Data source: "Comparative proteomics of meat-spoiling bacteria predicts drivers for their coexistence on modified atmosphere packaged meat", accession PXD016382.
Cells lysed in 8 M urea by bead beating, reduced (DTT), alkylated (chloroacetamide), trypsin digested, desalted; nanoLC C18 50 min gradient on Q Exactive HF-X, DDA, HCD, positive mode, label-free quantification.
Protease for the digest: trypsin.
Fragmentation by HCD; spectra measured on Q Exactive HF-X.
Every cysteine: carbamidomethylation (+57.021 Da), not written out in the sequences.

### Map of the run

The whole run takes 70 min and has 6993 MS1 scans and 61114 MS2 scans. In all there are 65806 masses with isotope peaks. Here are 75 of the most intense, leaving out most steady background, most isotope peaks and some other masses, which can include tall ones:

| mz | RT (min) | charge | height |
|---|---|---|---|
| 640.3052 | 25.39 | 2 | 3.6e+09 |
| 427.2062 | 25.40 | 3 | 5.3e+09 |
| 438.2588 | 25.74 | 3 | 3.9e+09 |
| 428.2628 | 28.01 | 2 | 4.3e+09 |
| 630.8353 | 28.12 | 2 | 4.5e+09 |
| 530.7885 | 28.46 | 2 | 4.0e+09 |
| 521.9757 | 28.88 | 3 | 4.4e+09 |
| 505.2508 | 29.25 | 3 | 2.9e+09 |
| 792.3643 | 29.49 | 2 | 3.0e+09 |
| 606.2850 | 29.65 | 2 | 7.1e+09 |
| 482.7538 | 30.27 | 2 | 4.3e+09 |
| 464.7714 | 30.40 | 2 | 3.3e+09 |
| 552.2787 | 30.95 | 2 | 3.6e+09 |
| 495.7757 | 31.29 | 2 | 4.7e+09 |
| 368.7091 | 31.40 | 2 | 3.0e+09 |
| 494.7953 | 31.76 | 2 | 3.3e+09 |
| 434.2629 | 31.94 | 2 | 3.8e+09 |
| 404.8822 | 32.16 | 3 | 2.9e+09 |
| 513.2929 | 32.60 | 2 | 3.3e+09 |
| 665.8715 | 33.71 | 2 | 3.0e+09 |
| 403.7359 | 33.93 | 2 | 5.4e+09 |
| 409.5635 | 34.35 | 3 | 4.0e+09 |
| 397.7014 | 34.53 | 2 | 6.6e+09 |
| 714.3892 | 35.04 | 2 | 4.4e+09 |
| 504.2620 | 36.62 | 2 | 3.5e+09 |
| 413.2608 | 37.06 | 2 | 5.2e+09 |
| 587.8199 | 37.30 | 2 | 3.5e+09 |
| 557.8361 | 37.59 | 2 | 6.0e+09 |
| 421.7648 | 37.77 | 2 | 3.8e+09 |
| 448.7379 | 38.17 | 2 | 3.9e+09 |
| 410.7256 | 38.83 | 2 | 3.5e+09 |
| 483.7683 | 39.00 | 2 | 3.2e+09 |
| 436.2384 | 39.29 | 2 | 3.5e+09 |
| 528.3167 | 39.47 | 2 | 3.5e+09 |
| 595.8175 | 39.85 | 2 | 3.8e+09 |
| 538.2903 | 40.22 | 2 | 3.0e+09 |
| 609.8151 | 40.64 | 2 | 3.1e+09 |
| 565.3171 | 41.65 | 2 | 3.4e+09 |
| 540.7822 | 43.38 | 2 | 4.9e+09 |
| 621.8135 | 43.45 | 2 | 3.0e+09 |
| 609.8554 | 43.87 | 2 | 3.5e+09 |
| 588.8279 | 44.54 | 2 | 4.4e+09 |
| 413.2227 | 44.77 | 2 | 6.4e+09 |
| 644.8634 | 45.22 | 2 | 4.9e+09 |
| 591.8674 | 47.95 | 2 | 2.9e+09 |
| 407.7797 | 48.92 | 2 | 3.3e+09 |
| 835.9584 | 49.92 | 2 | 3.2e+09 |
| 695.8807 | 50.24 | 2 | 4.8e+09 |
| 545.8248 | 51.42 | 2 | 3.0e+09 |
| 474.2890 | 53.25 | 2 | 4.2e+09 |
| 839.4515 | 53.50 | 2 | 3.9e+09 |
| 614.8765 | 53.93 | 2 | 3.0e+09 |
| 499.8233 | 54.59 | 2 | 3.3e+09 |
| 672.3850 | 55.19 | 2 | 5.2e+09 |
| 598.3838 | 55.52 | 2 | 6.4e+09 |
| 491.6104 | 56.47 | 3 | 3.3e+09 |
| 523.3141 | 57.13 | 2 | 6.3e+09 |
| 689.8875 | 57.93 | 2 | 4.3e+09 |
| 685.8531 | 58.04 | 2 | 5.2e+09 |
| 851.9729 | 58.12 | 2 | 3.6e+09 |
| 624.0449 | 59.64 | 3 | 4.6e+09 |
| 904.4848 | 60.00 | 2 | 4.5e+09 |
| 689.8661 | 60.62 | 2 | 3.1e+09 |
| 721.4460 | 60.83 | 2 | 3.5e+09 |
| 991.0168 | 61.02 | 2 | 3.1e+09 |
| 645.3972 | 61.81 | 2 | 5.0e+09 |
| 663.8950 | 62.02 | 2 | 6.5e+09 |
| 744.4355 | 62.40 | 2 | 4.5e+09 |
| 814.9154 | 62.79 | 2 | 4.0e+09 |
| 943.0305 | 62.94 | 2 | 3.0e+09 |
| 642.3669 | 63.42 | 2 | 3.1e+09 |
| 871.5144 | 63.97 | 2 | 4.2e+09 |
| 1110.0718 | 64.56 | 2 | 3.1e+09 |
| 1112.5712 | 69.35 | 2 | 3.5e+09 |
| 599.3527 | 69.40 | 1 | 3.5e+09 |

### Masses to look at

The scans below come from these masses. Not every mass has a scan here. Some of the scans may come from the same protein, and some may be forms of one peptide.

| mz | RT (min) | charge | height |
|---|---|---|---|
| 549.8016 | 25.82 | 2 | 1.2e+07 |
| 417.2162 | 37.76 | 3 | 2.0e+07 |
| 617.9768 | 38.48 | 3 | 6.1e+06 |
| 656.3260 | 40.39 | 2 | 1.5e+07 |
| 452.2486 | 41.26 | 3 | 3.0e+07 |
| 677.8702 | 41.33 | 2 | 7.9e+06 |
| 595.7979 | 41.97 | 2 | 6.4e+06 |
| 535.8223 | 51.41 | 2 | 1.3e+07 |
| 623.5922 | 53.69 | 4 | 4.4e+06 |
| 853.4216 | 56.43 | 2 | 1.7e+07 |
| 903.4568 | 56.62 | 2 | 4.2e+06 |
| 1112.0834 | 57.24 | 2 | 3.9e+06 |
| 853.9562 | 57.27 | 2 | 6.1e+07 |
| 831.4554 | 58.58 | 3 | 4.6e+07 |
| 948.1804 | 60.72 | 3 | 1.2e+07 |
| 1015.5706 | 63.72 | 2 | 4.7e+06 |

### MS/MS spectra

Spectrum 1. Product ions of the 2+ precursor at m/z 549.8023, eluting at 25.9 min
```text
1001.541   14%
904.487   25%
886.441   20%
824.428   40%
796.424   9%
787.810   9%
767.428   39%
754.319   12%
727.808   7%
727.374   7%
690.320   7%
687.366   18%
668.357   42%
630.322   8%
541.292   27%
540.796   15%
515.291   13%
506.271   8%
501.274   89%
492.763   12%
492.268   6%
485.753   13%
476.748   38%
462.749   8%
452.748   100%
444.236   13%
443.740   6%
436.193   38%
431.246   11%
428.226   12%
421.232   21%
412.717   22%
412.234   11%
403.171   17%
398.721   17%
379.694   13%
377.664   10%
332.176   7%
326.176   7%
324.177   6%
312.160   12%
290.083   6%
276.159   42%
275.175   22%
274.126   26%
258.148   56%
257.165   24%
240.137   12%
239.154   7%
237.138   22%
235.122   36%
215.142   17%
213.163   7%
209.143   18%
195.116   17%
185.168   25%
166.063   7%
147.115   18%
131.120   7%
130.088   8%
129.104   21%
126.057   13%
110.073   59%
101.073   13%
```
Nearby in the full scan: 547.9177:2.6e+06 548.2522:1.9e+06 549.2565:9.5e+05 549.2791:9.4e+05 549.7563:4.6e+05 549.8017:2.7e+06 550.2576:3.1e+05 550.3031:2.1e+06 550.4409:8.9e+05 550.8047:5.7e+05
Best hit: VINEQPEAAK
Confidence: probable
Could also be: none found
Identified fragments:
  101.073 Imm-Q
  129.104 y1-H2O
  130.088 y1-NH3
  147.115 y1
  185.168 a2
  213.163 b2
  258.148 y5^2+
  515.291 y5
  540.796 parent-H2O^2+
  541.292 parent-NH3^2+
  886.441 y8

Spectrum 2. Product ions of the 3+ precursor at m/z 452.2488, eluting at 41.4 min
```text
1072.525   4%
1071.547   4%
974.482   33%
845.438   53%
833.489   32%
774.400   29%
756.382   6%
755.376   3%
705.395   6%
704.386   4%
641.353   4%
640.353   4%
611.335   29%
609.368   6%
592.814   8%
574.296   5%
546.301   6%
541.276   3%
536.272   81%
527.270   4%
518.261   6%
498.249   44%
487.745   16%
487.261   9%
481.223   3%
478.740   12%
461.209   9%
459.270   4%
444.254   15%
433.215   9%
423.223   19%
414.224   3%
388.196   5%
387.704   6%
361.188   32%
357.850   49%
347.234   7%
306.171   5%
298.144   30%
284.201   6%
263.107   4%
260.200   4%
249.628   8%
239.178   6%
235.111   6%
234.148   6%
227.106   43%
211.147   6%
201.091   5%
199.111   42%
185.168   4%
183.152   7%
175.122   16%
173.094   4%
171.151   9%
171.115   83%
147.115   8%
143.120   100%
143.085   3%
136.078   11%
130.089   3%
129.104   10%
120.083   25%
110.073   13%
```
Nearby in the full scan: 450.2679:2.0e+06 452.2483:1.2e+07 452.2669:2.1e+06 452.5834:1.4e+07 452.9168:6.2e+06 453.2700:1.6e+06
Best hit: AVLPEAYLHGER
Confidence: confident
Could also be: none found
Identified fragments:
  110.073 Imm-H
  136.078 Imm-Y
  143.120 a2
  171.115 b2
  173.094 internal EA-CO
  175.122 y1
  183.152 internal LP-CO
  199.111 internal PE-CO
  201.091 internal EA
  211.147 internal LP
  227.106 internal PE
  235.111 internal AY
  249.628 y4^2+
  284.201 b3
  298.144 internal PEA
  306.171 y5^2+
  357.850 y9^3+
  361.188 y3
  387.704 y6^2+
  423.223 y7^2+
  461.209 internal PEAY
  478.740 y8-H2O^2+
  481.223 y4-NH3
  487.745 y8^2+
  498.249 y4
  527.270 y9-H2O^2+
  536.272 y9^2+
  574.296 internal PEAYL
  592.814 y10^2+
  611.335 y5
  774.400 y6
  845.438 y7
  974.482 y8
  1071.547 y9

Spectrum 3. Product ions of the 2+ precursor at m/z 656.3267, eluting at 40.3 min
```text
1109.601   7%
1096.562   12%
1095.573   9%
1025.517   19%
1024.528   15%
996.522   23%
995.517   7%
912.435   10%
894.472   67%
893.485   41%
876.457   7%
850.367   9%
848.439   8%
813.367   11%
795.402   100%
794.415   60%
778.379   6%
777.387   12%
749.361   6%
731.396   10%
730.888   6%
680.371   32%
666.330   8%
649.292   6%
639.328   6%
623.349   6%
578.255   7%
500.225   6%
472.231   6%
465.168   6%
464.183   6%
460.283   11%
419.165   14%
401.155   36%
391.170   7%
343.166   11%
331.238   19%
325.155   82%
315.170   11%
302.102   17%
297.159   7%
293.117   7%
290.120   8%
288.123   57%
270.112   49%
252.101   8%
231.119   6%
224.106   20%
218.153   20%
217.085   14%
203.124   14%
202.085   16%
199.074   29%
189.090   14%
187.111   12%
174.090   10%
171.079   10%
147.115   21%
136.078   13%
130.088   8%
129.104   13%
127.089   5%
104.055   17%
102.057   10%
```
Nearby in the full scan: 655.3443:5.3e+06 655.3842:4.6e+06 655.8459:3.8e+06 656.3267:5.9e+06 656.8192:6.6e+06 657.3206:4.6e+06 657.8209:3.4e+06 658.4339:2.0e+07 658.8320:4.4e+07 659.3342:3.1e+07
Best hit: ESAMVNGYELAK
Confidence: confident
Could also be: none found
Identified fragments:
  102.057 a1
  104.055 Imm-M
  129.104 y1-H2O
  130.088 y1-NH3
  136.078 Imm-Y
  147.115 y1
  189.090 a2
  199.074 b2-H2O
  203.124 internal MV-CO
  217.085 b2
  218.153 y2
  231.119 internal MV
  270.112 b3-H2O
  288.123 b3
  290.120 internal SAM
  293.117 internal YE
  331.238 y3
  391.170 a4
  401.155 b4-H2O
  419.165 b4
  460.283 y4
  464.183 internal NGYE
  500.225 b5-H2O
  623.349 y5
  680.371 y6
  777.387 y7-NH3
  794.415 y7
  876.457 y8-NH3
  893.485 y8
  1024.528 y9
  1095.573 y10

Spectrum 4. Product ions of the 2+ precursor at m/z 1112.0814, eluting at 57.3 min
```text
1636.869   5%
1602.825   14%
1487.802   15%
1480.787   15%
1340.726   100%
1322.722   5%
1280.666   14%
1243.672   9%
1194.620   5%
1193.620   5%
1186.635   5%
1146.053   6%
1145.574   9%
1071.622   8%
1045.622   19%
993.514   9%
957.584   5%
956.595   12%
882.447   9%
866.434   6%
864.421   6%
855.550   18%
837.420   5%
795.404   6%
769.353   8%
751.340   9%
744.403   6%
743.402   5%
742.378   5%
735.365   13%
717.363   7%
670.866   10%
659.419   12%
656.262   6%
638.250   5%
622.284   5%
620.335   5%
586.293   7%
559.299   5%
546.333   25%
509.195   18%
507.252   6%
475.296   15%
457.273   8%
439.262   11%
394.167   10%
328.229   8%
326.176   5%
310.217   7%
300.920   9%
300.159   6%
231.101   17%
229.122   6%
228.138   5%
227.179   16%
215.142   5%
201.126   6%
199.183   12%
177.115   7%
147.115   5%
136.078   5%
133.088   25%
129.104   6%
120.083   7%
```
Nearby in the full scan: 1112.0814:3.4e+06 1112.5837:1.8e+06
Best hit: DIASQAGVSISTVSYALNNSPK picked at isotope +1
Confidence: probable
Could also be: none found
Identified fragments:
  129.104 y1-H2O
  136.078 Imm-Y
  147.115 y1
  201.126 a2
  229.122 b2
  300.159 b3
  586.293 b6
  742.378 b8
  993.514 y9
  1193.620 y11
  1194.620 y11 13C
  1280.666 y12
  1480.787 y14
  1636.869 y16

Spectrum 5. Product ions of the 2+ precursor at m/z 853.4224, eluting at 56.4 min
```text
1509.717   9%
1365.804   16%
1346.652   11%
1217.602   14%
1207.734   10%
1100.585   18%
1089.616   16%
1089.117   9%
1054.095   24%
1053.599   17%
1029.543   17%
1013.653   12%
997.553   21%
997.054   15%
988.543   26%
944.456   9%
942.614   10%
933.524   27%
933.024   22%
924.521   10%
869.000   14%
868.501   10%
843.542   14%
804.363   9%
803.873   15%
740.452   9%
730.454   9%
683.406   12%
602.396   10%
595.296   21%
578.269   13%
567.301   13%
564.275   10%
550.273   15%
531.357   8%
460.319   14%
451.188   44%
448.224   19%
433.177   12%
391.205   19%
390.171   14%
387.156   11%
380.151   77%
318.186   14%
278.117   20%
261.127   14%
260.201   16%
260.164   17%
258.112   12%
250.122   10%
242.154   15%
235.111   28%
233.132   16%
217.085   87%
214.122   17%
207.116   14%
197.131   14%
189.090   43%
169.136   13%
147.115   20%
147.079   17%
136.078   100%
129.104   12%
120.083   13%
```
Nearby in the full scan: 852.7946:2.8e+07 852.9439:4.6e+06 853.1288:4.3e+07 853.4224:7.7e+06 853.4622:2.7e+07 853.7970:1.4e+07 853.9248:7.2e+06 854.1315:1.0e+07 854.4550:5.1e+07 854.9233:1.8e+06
Best hit: VPYESSVEMATFFAK
Confidence: probable
Could also be: none found
Identified fragments:
  120.083 Imm-F
  129.104 y1-H2O
  136.078 Imm-Y
  147.115 y1
  169.136 a2
  197.131 b2
  944.456 y8
  1217.602 y11
  1346.652 y12
  1509.717 y13

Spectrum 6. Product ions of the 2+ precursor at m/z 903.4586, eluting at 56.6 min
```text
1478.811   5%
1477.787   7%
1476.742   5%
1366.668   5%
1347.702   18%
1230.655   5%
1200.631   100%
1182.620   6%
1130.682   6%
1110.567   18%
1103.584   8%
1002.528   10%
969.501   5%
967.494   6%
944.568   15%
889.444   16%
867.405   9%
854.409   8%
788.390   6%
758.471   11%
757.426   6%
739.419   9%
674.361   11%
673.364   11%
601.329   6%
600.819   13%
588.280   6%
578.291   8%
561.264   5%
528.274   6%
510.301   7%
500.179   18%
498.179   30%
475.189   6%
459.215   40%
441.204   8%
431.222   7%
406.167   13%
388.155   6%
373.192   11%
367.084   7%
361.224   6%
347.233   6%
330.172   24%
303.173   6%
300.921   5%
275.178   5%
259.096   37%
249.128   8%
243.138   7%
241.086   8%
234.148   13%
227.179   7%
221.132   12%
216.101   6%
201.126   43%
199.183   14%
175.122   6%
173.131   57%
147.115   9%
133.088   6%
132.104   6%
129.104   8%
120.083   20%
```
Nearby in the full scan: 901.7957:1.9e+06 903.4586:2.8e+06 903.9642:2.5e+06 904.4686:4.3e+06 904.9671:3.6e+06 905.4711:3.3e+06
Best hit: SIEEFPTLTDYYISK
Confidence: confident
Could also be: none found
Identified fragments:
  120.083 Imm-F
  129.104 y1-H2O
  147.115 y1
  173.131 a2
  201.126 b2
  234.148 y2
  241.086 internal EE-H2O
  243.138 internal IE
  259.096 internal EE
  330.172 b3
  347.233 y3
  388.155 internal EEF-H2O
  406.167 internal EEF
  431.222 a4
  441.204 b4-H2O
  459.215 b4
  510.301 y4
  528.274 internal PTLTD
  588.280 b5-H2O
  600.819 y10^2+
  673.364 y5
  674.361 y11^2+
  788.390 y6
  889.444 y7
  1002.528 y8
  1103.584 y9
  1182.620 y10-H2O
  1200.631 y10
  1347.702 y11
  1476.742 y12

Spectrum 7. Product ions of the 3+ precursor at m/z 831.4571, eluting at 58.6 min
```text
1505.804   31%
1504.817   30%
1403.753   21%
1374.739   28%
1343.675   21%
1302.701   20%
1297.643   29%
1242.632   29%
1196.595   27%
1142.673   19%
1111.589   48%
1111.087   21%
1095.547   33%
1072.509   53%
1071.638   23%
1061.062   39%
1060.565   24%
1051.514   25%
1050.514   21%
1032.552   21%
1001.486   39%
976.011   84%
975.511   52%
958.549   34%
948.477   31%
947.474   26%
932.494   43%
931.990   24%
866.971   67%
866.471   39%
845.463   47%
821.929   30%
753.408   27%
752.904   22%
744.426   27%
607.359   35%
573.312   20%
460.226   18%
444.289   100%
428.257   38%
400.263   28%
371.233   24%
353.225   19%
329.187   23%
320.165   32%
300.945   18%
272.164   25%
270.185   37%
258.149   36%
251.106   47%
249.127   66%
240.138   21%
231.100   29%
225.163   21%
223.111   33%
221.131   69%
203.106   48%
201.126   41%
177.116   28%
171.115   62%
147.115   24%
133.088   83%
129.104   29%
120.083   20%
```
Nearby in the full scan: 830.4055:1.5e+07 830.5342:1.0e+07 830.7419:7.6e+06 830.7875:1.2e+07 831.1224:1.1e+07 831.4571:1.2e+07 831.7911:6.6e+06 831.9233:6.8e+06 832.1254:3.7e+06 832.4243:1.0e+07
Best hit: IGVTGLSMGGITTCALLTHYPSIK picked at isotope +2
Confidence: confident
Could also be: none found
Identified fragments:
  129.104 y1-H2O
  147.115 y1
  171.115 b2
  240.138 internal GVT-H2O
  258.149 internal GVT
  270.185 b3
  272.164 internal TGL
  329.187 internal GGIT
  353.225 b4-H2O
  371.233 b4
  400.263 a5
  428.257 b5
  444.289 y4
  607.359 y5
  752.904 y13^2+
  753.408 y13^2+ 13C
  845.463 y7
  866.471 y16^2+
  866.971 y16^2+ 13C
  931.990 y17^2+
  932.494 y17^2+ 13C
  958.549 y8
  975.511 y18^2+
  976.011 y18^2+ 13C
  1060.565 y20^2+
  1061.062 y20^2+ 13C
  1071.638 y9
  1111.087 y21^2+
  1111.589 y21^2+ 13C
  1142.673 y10
  1302.701 y11
  1403.753 y12
  1504.817 y13

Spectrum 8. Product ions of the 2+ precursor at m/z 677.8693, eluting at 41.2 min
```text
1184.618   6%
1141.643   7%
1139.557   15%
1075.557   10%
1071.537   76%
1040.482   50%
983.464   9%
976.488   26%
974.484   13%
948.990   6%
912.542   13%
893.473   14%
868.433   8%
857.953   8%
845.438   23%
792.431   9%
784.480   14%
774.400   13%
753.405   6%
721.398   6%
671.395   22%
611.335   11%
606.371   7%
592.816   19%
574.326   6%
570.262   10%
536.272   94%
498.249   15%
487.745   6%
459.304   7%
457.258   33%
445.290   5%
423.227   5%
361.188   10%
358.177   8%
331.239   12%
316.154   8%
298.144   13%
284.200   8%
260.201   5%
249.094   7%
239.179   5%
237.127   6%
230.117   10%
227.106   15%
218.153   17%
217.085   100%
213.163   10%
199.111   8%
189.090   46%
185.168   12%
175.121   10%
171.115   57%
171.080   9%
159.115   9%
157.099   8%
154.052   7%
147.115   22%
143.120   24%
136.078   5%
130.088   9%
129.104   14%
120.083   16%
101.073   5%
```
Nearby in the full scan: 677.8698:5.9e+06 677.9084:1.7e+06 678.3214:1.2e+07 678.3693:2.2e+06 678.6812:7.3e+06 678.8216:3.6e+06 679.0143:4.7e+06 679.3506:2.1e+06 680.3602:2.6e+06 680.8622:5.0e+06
Same neutral mass as scan 2, in a different charge state and at about the same time. Recurring here: that scan's y6, y7, y7^2+, y8, y8^2+, y9, y9^2+ and y10^2+.
Best hit: AVLPEAYLHGER
Confidence: confident
Could also be: none found
Identified fragments:
  136.078 Imm-Y
  143.120 a2
  171.115 b2
  175.121 y1
  284.200 b3
  298.144 internal PEA
  361.188 y3
  423.227 y7^2+
  487.745 y8^2+
  498.249 y4
  536.272 y9^2+
  592.816 y10^2+
  611.335 y5
  774.400 y6
  845.438 y7
  974.484 y8
  1071.537 y9
  1184.618 y10
Likely interfering peptide: SEVGDDM(+15.99)FQLAK (2+, m/z 678.32): y1 147.115, b2 217.085, y2 218.153, b3 316.154, y3 331.239, y5 606.371, y6 753.405, y7 868.433, y8 983.464, y9 1040.482, y10 1139.557

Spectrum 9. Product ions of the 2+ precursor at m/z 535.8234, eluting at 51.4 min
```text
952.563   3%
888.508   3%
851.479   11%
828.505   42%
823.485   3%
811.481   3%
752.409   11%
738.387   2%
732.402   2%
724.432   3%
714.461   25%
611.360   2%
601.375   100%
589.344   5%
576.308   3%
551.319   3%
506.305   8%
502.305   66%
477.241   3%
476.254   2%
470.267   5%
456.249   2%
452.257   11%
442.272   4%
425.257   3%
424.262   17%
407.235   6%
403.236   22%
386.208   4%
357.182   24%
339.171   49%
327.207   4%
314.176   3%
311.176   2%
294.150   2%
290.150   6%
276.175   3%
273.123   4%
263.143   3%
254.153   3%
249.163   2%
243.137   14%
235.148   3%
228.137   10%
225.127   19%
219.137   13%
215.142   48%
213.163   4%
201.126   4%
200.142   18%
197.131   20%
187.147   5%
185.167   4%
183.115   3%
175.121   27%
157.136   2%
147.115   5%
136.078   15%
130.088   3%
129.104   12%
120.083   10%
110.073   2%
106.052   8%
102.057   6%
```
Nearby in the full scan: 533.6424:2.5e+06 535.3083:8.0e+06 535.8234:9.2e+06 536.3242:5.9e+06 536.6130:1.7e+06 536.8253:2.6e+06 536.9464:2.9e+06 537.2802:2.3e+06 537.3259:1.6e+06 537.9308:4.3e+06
Best hit: ELNIVVLDR
Confidence: confident
Could also be: none found
Identified fragments:
  102.057 a1
  175.121 y1
  185.167 internal IV-CO
  200.142 internal LN-CO
  213.163 internal IV
  215.142 a2
  225.127 b2-H2O
  228.137 internal LN
  243.137 b2
  273.123 y2-NH3
  290.150 y2
  327.207 internal NIV
  339.171 b3-H2O
  357.182 b3
  386.208 y3-NH3
  403.236 y3
  442.272 a4
  452.257 b4-H2O
  470.267 b4
  502.305 y4
  601.375 y5
  714.461 y6
  811.481 y7-NH3
  828.505 y7

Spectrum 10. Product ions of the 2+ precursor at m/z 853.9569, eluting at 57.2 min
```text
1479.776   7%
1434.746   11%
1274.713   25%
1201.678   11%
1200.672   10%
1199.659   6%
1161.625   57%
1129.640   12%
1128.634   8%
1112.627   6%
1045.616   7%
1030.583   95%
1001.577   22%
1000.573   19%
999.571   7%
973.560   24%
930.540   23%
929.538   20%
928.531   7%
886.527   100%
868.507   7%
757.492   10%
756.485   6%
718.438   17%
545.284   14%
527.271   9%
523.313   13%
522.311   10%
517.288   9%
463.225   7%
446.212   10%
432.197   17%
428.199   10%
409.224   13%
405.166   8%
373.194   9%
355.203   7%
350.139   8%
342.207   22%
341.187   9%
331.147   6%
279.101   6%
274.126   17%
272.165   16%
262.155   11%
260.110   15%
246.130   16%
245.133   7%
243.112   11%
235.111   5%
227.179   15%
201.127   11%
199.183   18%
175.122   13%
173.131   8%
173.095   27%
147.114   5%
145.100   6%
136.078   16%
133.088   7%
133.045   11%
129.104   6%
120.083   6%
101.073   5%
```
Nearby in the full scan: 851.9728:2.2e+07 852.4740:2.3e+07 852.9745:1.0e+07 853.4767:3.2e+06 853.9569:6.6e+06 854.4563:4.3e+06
Best hit: TAVCLMGSPAPVLFSR picked at isotope +1
Confidence: confident
Could also be: none found
Identified fragments:
  120.083 Imm-F
  133.045 Imm-C(cam)
  145.100 a2
  173.095 b2
  175.122 y1
  235.111 internal FS
  245.133 internal LM
  246.130 internal CL-CO
  260.110 internal VC
  262.155 y2
  272.165 b3
  274.126 internal CL
  331.147 internal AVC
  373.194 internal VCL
  405.166 internal CLM
  409.224 y3
  432.197 b4
  517.288 a5
  522.311 y4
  523.313 y4 13C
  527.271 b5-H2O
  545.284 b5
  718.438 y6
  886.527 y8
  973.560 y9
  1030.583 y10
  1161.625 y11
  1274.713 y12
  1434.746 y13

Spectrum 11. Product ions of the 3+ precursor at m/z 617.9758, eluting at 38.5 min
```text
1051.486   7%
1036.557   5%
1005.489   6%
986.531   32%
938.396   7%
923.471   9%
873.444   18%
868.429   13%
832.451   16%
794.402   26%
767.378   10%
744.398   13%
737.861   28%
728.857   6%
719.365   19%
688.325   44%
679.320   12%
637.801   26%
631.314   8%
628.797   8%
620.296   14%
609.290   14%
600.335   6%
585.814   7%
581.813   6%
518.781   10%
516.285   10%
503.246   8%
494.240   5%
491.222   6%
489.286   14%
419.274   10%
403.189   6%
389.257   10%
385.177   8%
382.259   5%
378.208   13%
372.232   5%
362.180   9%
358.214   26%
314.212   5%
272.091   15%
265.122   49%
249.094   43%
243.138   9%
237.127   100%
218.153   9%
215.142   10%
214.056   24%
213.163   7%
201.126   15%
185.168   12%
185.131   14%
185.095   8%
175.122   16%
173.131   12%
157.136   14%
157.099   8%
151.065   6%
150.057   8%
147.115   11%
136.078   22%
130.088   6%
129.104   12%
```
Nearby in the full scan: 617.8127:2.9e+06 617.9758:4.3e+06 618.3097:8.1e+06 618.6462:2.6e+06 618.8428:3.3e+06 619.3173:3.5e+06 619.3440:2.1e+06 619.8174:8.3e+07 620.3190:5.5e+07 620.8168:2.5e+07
Best hit: TYIVTGPDHTYDSNIR
Confidence: confident
Could also be: none found
Identified fragments:
  136.078 Imm-Y
  173.131 internal VT-CO
  175.122 y1
  185.168 internal IV-CO
  201.126 internal VT
  213.163 internal IV
  237.127 a2
  265.122 b2
  314.212 internal IVT
  378.208 b3
  489.286 y4
  494.240 y8-H2O^2+
  503.246 y8^2+
  609.290 y10^2+
  628.797 y11-H2O^2+
  637.801 y11^2+
  679.320 y12-H2O^2+
  688.325 y12^2+
  728.857 y13-H2O^2+
  737.861 y13^2+
  767.378 y6
  794.402 y14^2+
  868.429 y7
  1005.489 y8
Likely interfering peptide: TM(+15.99)IELDGTPNK (2+, m/z 617.81): y1 147.115, b2 249.094, y3 358.214, b3 362.180, b4 491.222, y5 516.285, y6 631.314, y7 744.398, y8 873.444, y9 986.531

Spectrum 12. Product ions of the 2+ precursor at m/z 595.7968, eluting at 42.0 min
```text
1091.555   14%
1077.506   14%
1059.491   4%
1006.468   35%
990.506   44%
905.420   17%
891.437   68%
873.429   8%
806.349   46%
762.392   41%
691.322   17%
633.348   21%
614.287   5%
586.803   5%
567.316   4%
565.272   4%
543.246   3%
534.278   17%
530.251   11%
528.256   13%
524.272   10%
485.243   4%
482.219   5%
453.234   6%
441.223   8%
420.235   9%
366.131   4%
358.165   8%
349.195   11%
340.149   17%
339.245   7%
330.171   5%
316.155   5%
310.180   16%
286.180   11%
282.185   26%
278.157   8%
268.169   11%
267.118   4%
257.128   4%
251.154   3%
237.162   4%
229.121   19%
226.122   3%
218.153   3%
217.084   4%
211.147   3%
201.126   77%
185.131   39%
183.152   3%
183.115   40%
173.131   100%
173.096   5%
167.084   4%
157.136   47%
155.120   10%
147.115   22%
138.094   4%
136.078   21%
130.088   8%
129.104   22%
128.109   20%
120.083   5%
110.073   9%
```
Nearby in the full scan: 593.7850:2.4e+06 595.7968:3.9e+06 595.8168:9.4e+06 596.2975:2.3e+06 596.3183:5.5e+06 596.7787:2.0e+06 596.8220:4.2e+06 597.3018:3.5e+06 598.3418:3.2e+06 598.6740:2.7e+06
Best hit: LATVDYSMYK
Confidence: probable
Could also be: none found
Identified fragments:
  129.104 y1-H2O
  130.088 y1-NH3
  136.078 Imm-Y
  147.115 y1
  157.136 a2
  185.131 b2
  268.169 b3-H2O
  286.180 b3
  310.180 y2
  316.155 internal TVD
  441.223 y3
  528.256 y4
  530.251 y9-H2O^2+
  691.322 y5
  806.349 y6
  905.420 y7
  1006.468 y8
  1059.491 y9-H2O
  1077.506 y9
Likely interfering peptide: VTVEEVNAAMK (2+, m/z 595.82): b2 201.126, y2 278.157, y3 349.195, y4 420.235, y5 534.278, y6 633.348, y7 762.392, y8 891.437, y9 990.506, y10 1091.555

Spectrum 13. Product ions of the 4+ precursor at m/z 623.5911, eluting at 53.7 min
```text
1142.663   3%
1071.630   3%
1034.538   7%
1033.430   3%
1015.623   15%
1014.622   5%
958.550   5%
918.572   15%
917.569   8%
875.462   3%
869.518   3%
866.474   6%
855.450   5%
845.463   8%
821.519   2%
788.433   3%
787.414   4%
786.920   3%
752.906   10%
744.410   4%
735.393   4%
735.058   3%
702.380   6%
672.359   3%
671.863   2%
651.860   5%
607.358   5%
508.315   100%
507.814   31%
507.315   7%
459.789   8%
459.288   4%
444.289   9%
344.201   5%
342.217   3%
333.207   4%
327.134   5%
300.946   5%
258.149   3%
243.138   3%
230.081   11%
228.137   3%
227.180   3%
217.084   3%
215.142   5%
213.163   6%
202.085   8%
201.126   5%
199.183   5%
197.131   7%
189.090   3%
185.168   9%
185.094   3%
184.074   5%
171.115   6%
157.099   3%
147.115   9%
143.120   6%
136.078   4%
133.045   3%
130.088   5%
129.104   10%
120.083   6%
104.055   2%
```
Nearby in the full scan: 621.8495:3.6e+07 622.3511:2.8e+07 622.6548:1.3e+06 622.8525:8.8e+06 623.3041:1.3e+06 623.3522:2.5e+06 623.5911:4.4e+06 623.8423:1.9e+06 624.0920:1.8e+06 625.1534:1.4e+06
Best hit: IGVTGLSMGGITTCALLTHYPSIK picked at isotope +1
Confidence: confident
Could also be: none found
Identified fragments:
  104.055 Imm-M
  129.104 y1-H2O
  130.088 y1-NH3
  133.045 Imm-C(cam)
  136.078 Imm-Y
  143.120 a2
  147.115 y1
  171.115 b2
  228.137 internal GGI
  258.149 internal GVT
  444.289 y4
  607.358 y5
  651.860 y11^2+
  702.380 y12^2+
  744.410 y6
  752.906 y13^2+
  845.463 y7
  855.450 b10-H2O
  866.474 y16^2+
  958.550 y8
  1071.630 y9
  1142.663 y10

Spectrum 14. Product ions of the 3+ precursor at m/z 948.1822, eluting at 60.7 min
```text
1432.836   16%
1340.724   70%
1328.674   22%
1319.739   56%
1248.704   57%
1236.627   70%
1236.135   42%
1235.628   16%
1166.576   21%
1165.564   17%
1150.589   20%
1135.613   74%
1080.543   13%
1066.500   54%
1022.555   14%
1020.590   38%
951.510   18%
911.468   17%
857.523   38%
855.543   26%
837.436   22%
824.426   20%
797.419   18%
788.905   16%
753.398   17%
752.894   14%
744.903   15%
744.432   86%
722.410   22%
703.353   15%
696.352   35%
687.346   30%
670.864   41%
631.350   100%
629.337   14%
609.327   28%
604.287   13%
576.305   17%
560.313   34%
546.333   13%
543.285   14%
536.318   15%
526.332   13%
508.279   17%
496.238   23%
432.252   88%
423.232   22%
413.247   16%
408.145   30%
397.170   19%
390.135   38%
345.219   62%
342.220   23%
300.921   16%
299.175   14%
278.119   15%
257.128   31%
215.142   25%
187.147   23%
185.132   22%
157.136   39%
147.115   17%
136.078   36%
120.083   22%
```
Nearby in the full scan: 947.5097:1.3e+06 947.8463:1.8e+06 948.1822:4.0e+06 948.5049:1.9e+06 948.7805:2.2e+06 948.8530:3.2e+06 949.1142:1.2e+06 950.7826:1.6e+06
Best hit: VCHVLLDNQAGTTLALDYLLAQSPTK picked at isotope +1
Confidence: confident
Could also be: none found
Identified fragments:
  136.078 Imm-Y
  147.115 y1
  157.136 internal LA-CO
  185.132 internal LA
  187.147 internal TL-CO
  215.142 internal TL
  257.128 internal QAG
  345.219 y3
  397.170 b3
  413.247 internal LALD
  432.252 y4
  496.238 b4
  543.285 y5-NH3
  560.313 y5
  609.327 b5
  631.350 y6
  696.352 b13-H2O^2+
  722.410 b6
  744.432 y7
  752.894 b14-H2O^2+
  753.398 b14-NH3^2+
  788.905 b15-NH3^2+
  797.419 b15^2+
  837.436 b7
  857.523 y8
  911.468 b17^2+
  1020.590 y9
  1135.613 y10
  1150.589 b10
  1248.704 y11
  1319.739 y12
  1432.836 y13

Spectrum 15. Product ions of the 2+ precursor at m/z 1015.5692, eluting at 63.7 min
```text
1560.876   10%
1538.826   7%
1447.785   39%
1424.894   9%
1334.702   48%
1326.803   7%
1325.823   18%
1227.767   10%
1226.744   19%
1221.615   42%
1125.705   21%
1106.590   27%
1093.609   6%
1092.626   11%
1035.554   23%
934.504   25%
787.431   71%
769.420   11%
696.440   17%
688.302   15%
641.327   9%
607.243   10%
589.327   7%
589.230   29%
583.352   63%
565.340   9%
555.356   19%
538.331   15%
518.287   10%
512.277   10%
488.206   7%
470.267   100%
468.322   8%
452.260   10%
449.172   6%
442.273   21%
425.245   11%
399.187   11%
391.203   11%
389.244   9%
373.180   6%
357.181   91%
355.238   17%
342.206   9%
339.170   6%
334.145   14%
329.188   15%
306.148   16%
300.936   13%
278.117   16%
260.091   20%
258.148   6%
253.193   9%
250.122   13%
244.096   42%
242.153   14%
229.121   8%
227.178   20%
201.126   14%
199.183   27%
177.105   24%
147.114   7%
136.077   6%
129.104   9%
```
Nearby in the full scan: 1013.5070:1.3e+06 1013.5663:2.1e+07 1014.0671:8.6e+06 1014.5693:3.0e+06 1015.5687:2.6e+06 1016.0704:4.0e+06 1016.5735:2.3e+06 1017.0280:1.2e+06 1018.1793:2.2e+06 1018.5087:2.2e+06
Best hit: LIDGAIILDATFPTAEIEK
Confidence: confident
Could also be: none found
Identified fragments:
  129.104 y1-H2O
  147.114 y1
  199.183 a2
  201.126 internal ID-CO
  227.178 b2
  229.121 internal ID
  242.153 internal GAI
  244.096 internal DGA
  258.148 y2-H2O
  342.206 b3
  355.238 internal GAII
  357.181 internal IDGA
  389.244 y3
  442.273 a5
  452.260 b5-H2O
  470.267 b5
  512.277 internal PTAEI
  518.287 y4
  555.356 a6
  565.340 b6-H2O
  583.352 b6
  589.327 y5
  641.327 internal PTAEIE
  696.440 b7
  769.420 y7-H2O
  787.431 y7
  934.504 y8
  1035.554 y9
  1106.590 y10
  1221.615 y11
  1334.702 y12
  1447.785 y13
  1560.876 y14

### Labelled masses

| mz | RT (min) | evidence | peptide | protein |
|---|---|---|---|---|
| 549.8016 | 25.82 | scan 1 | VINEQPEAAK | Hydrolase (A0A5F0MCD3) |
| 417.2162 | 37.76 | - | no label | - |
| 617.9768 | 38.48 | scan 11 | TYIVTGPDHTYDSNIR | LacI family transcriptional regulator (A0A2R8A4H9) |
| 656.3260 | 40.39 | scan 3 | ESAMVNGYELAK | Hydrolase (A0A5F0MCD3) |
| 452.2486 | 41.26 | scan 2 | AVLPEAYLHGER | Hydrolase (A0A5F0MCD3) |
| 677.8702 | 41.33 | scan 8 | AVLPEAYLHGER | Hydrolase (A0A5F0MCD3) |
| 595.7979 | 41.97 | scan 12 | LATVDYSMYK | LacI family transcriptional regulator (A0A2R8A4H9) |
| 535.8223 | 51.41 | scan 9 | ELNIVVLDR | LacI family transcriptional regulator (A0A2R8A4H9) |
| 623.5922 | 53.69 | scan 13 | IGVTGLSMGGITTCALLTHYPSIK picked at isotope +1 | Hydrolase (A0A5F0MCD3) |
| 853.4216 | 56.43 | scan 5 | VPYESSVEMATFFAK | Hydrolase (A0A5F0MCD3) |
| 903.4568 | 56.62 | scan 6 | SIEEFPTLTDYYISK | Hydrolase (A0A5F0MCD3) |
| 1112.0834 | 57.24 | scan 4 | DIASQAGVSISTVSYALNNSPK picked at isotope +1 | LacI family transcriptional regulator (A0A2R8A4H9) |
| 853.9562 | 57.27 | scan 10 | TAVCLMGSPAPVLFSR picked at isotope +1 | Hydrolase (A0A5F0MCD3) |
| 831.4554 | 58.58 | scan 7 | IGVTGLSMGGITTCALLTHYPSIK picked at isotope +2 | Hydrolase (A0A5F0MCD3) |
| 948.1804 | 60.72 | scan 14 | VCHVLLDNQAGTTLALDYLLAQSPTK picked at isotope +1 | LacI family transcriptional regulator (A0A2R8A4H9) |
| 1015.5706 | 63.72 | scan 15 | LIDGAIILDATFPTAEIEK | LacI family transcriptional regulator (A0A2R8A4H9) |

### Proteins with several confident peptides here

- Scans 1, 2, 3, 5, 6, 7, 8, 10 and 13: 7 peptides of Hydrolase (CKN69_10675, A0A5F0MCD3). These scans cover residues 41-52, 57-68, 88-102, 110-149, 214-223 and 237-251 of its 253 residues.
- Scans 4, 9, 11, 12, 14 and 15: 6 peptides of LacI family transcriptional regulator (CKN69_05150, A0A2R8A4H9). These scans cover residues 6-27, 108-126, 131-139, 146-187 and 276-285 of its 323 residues.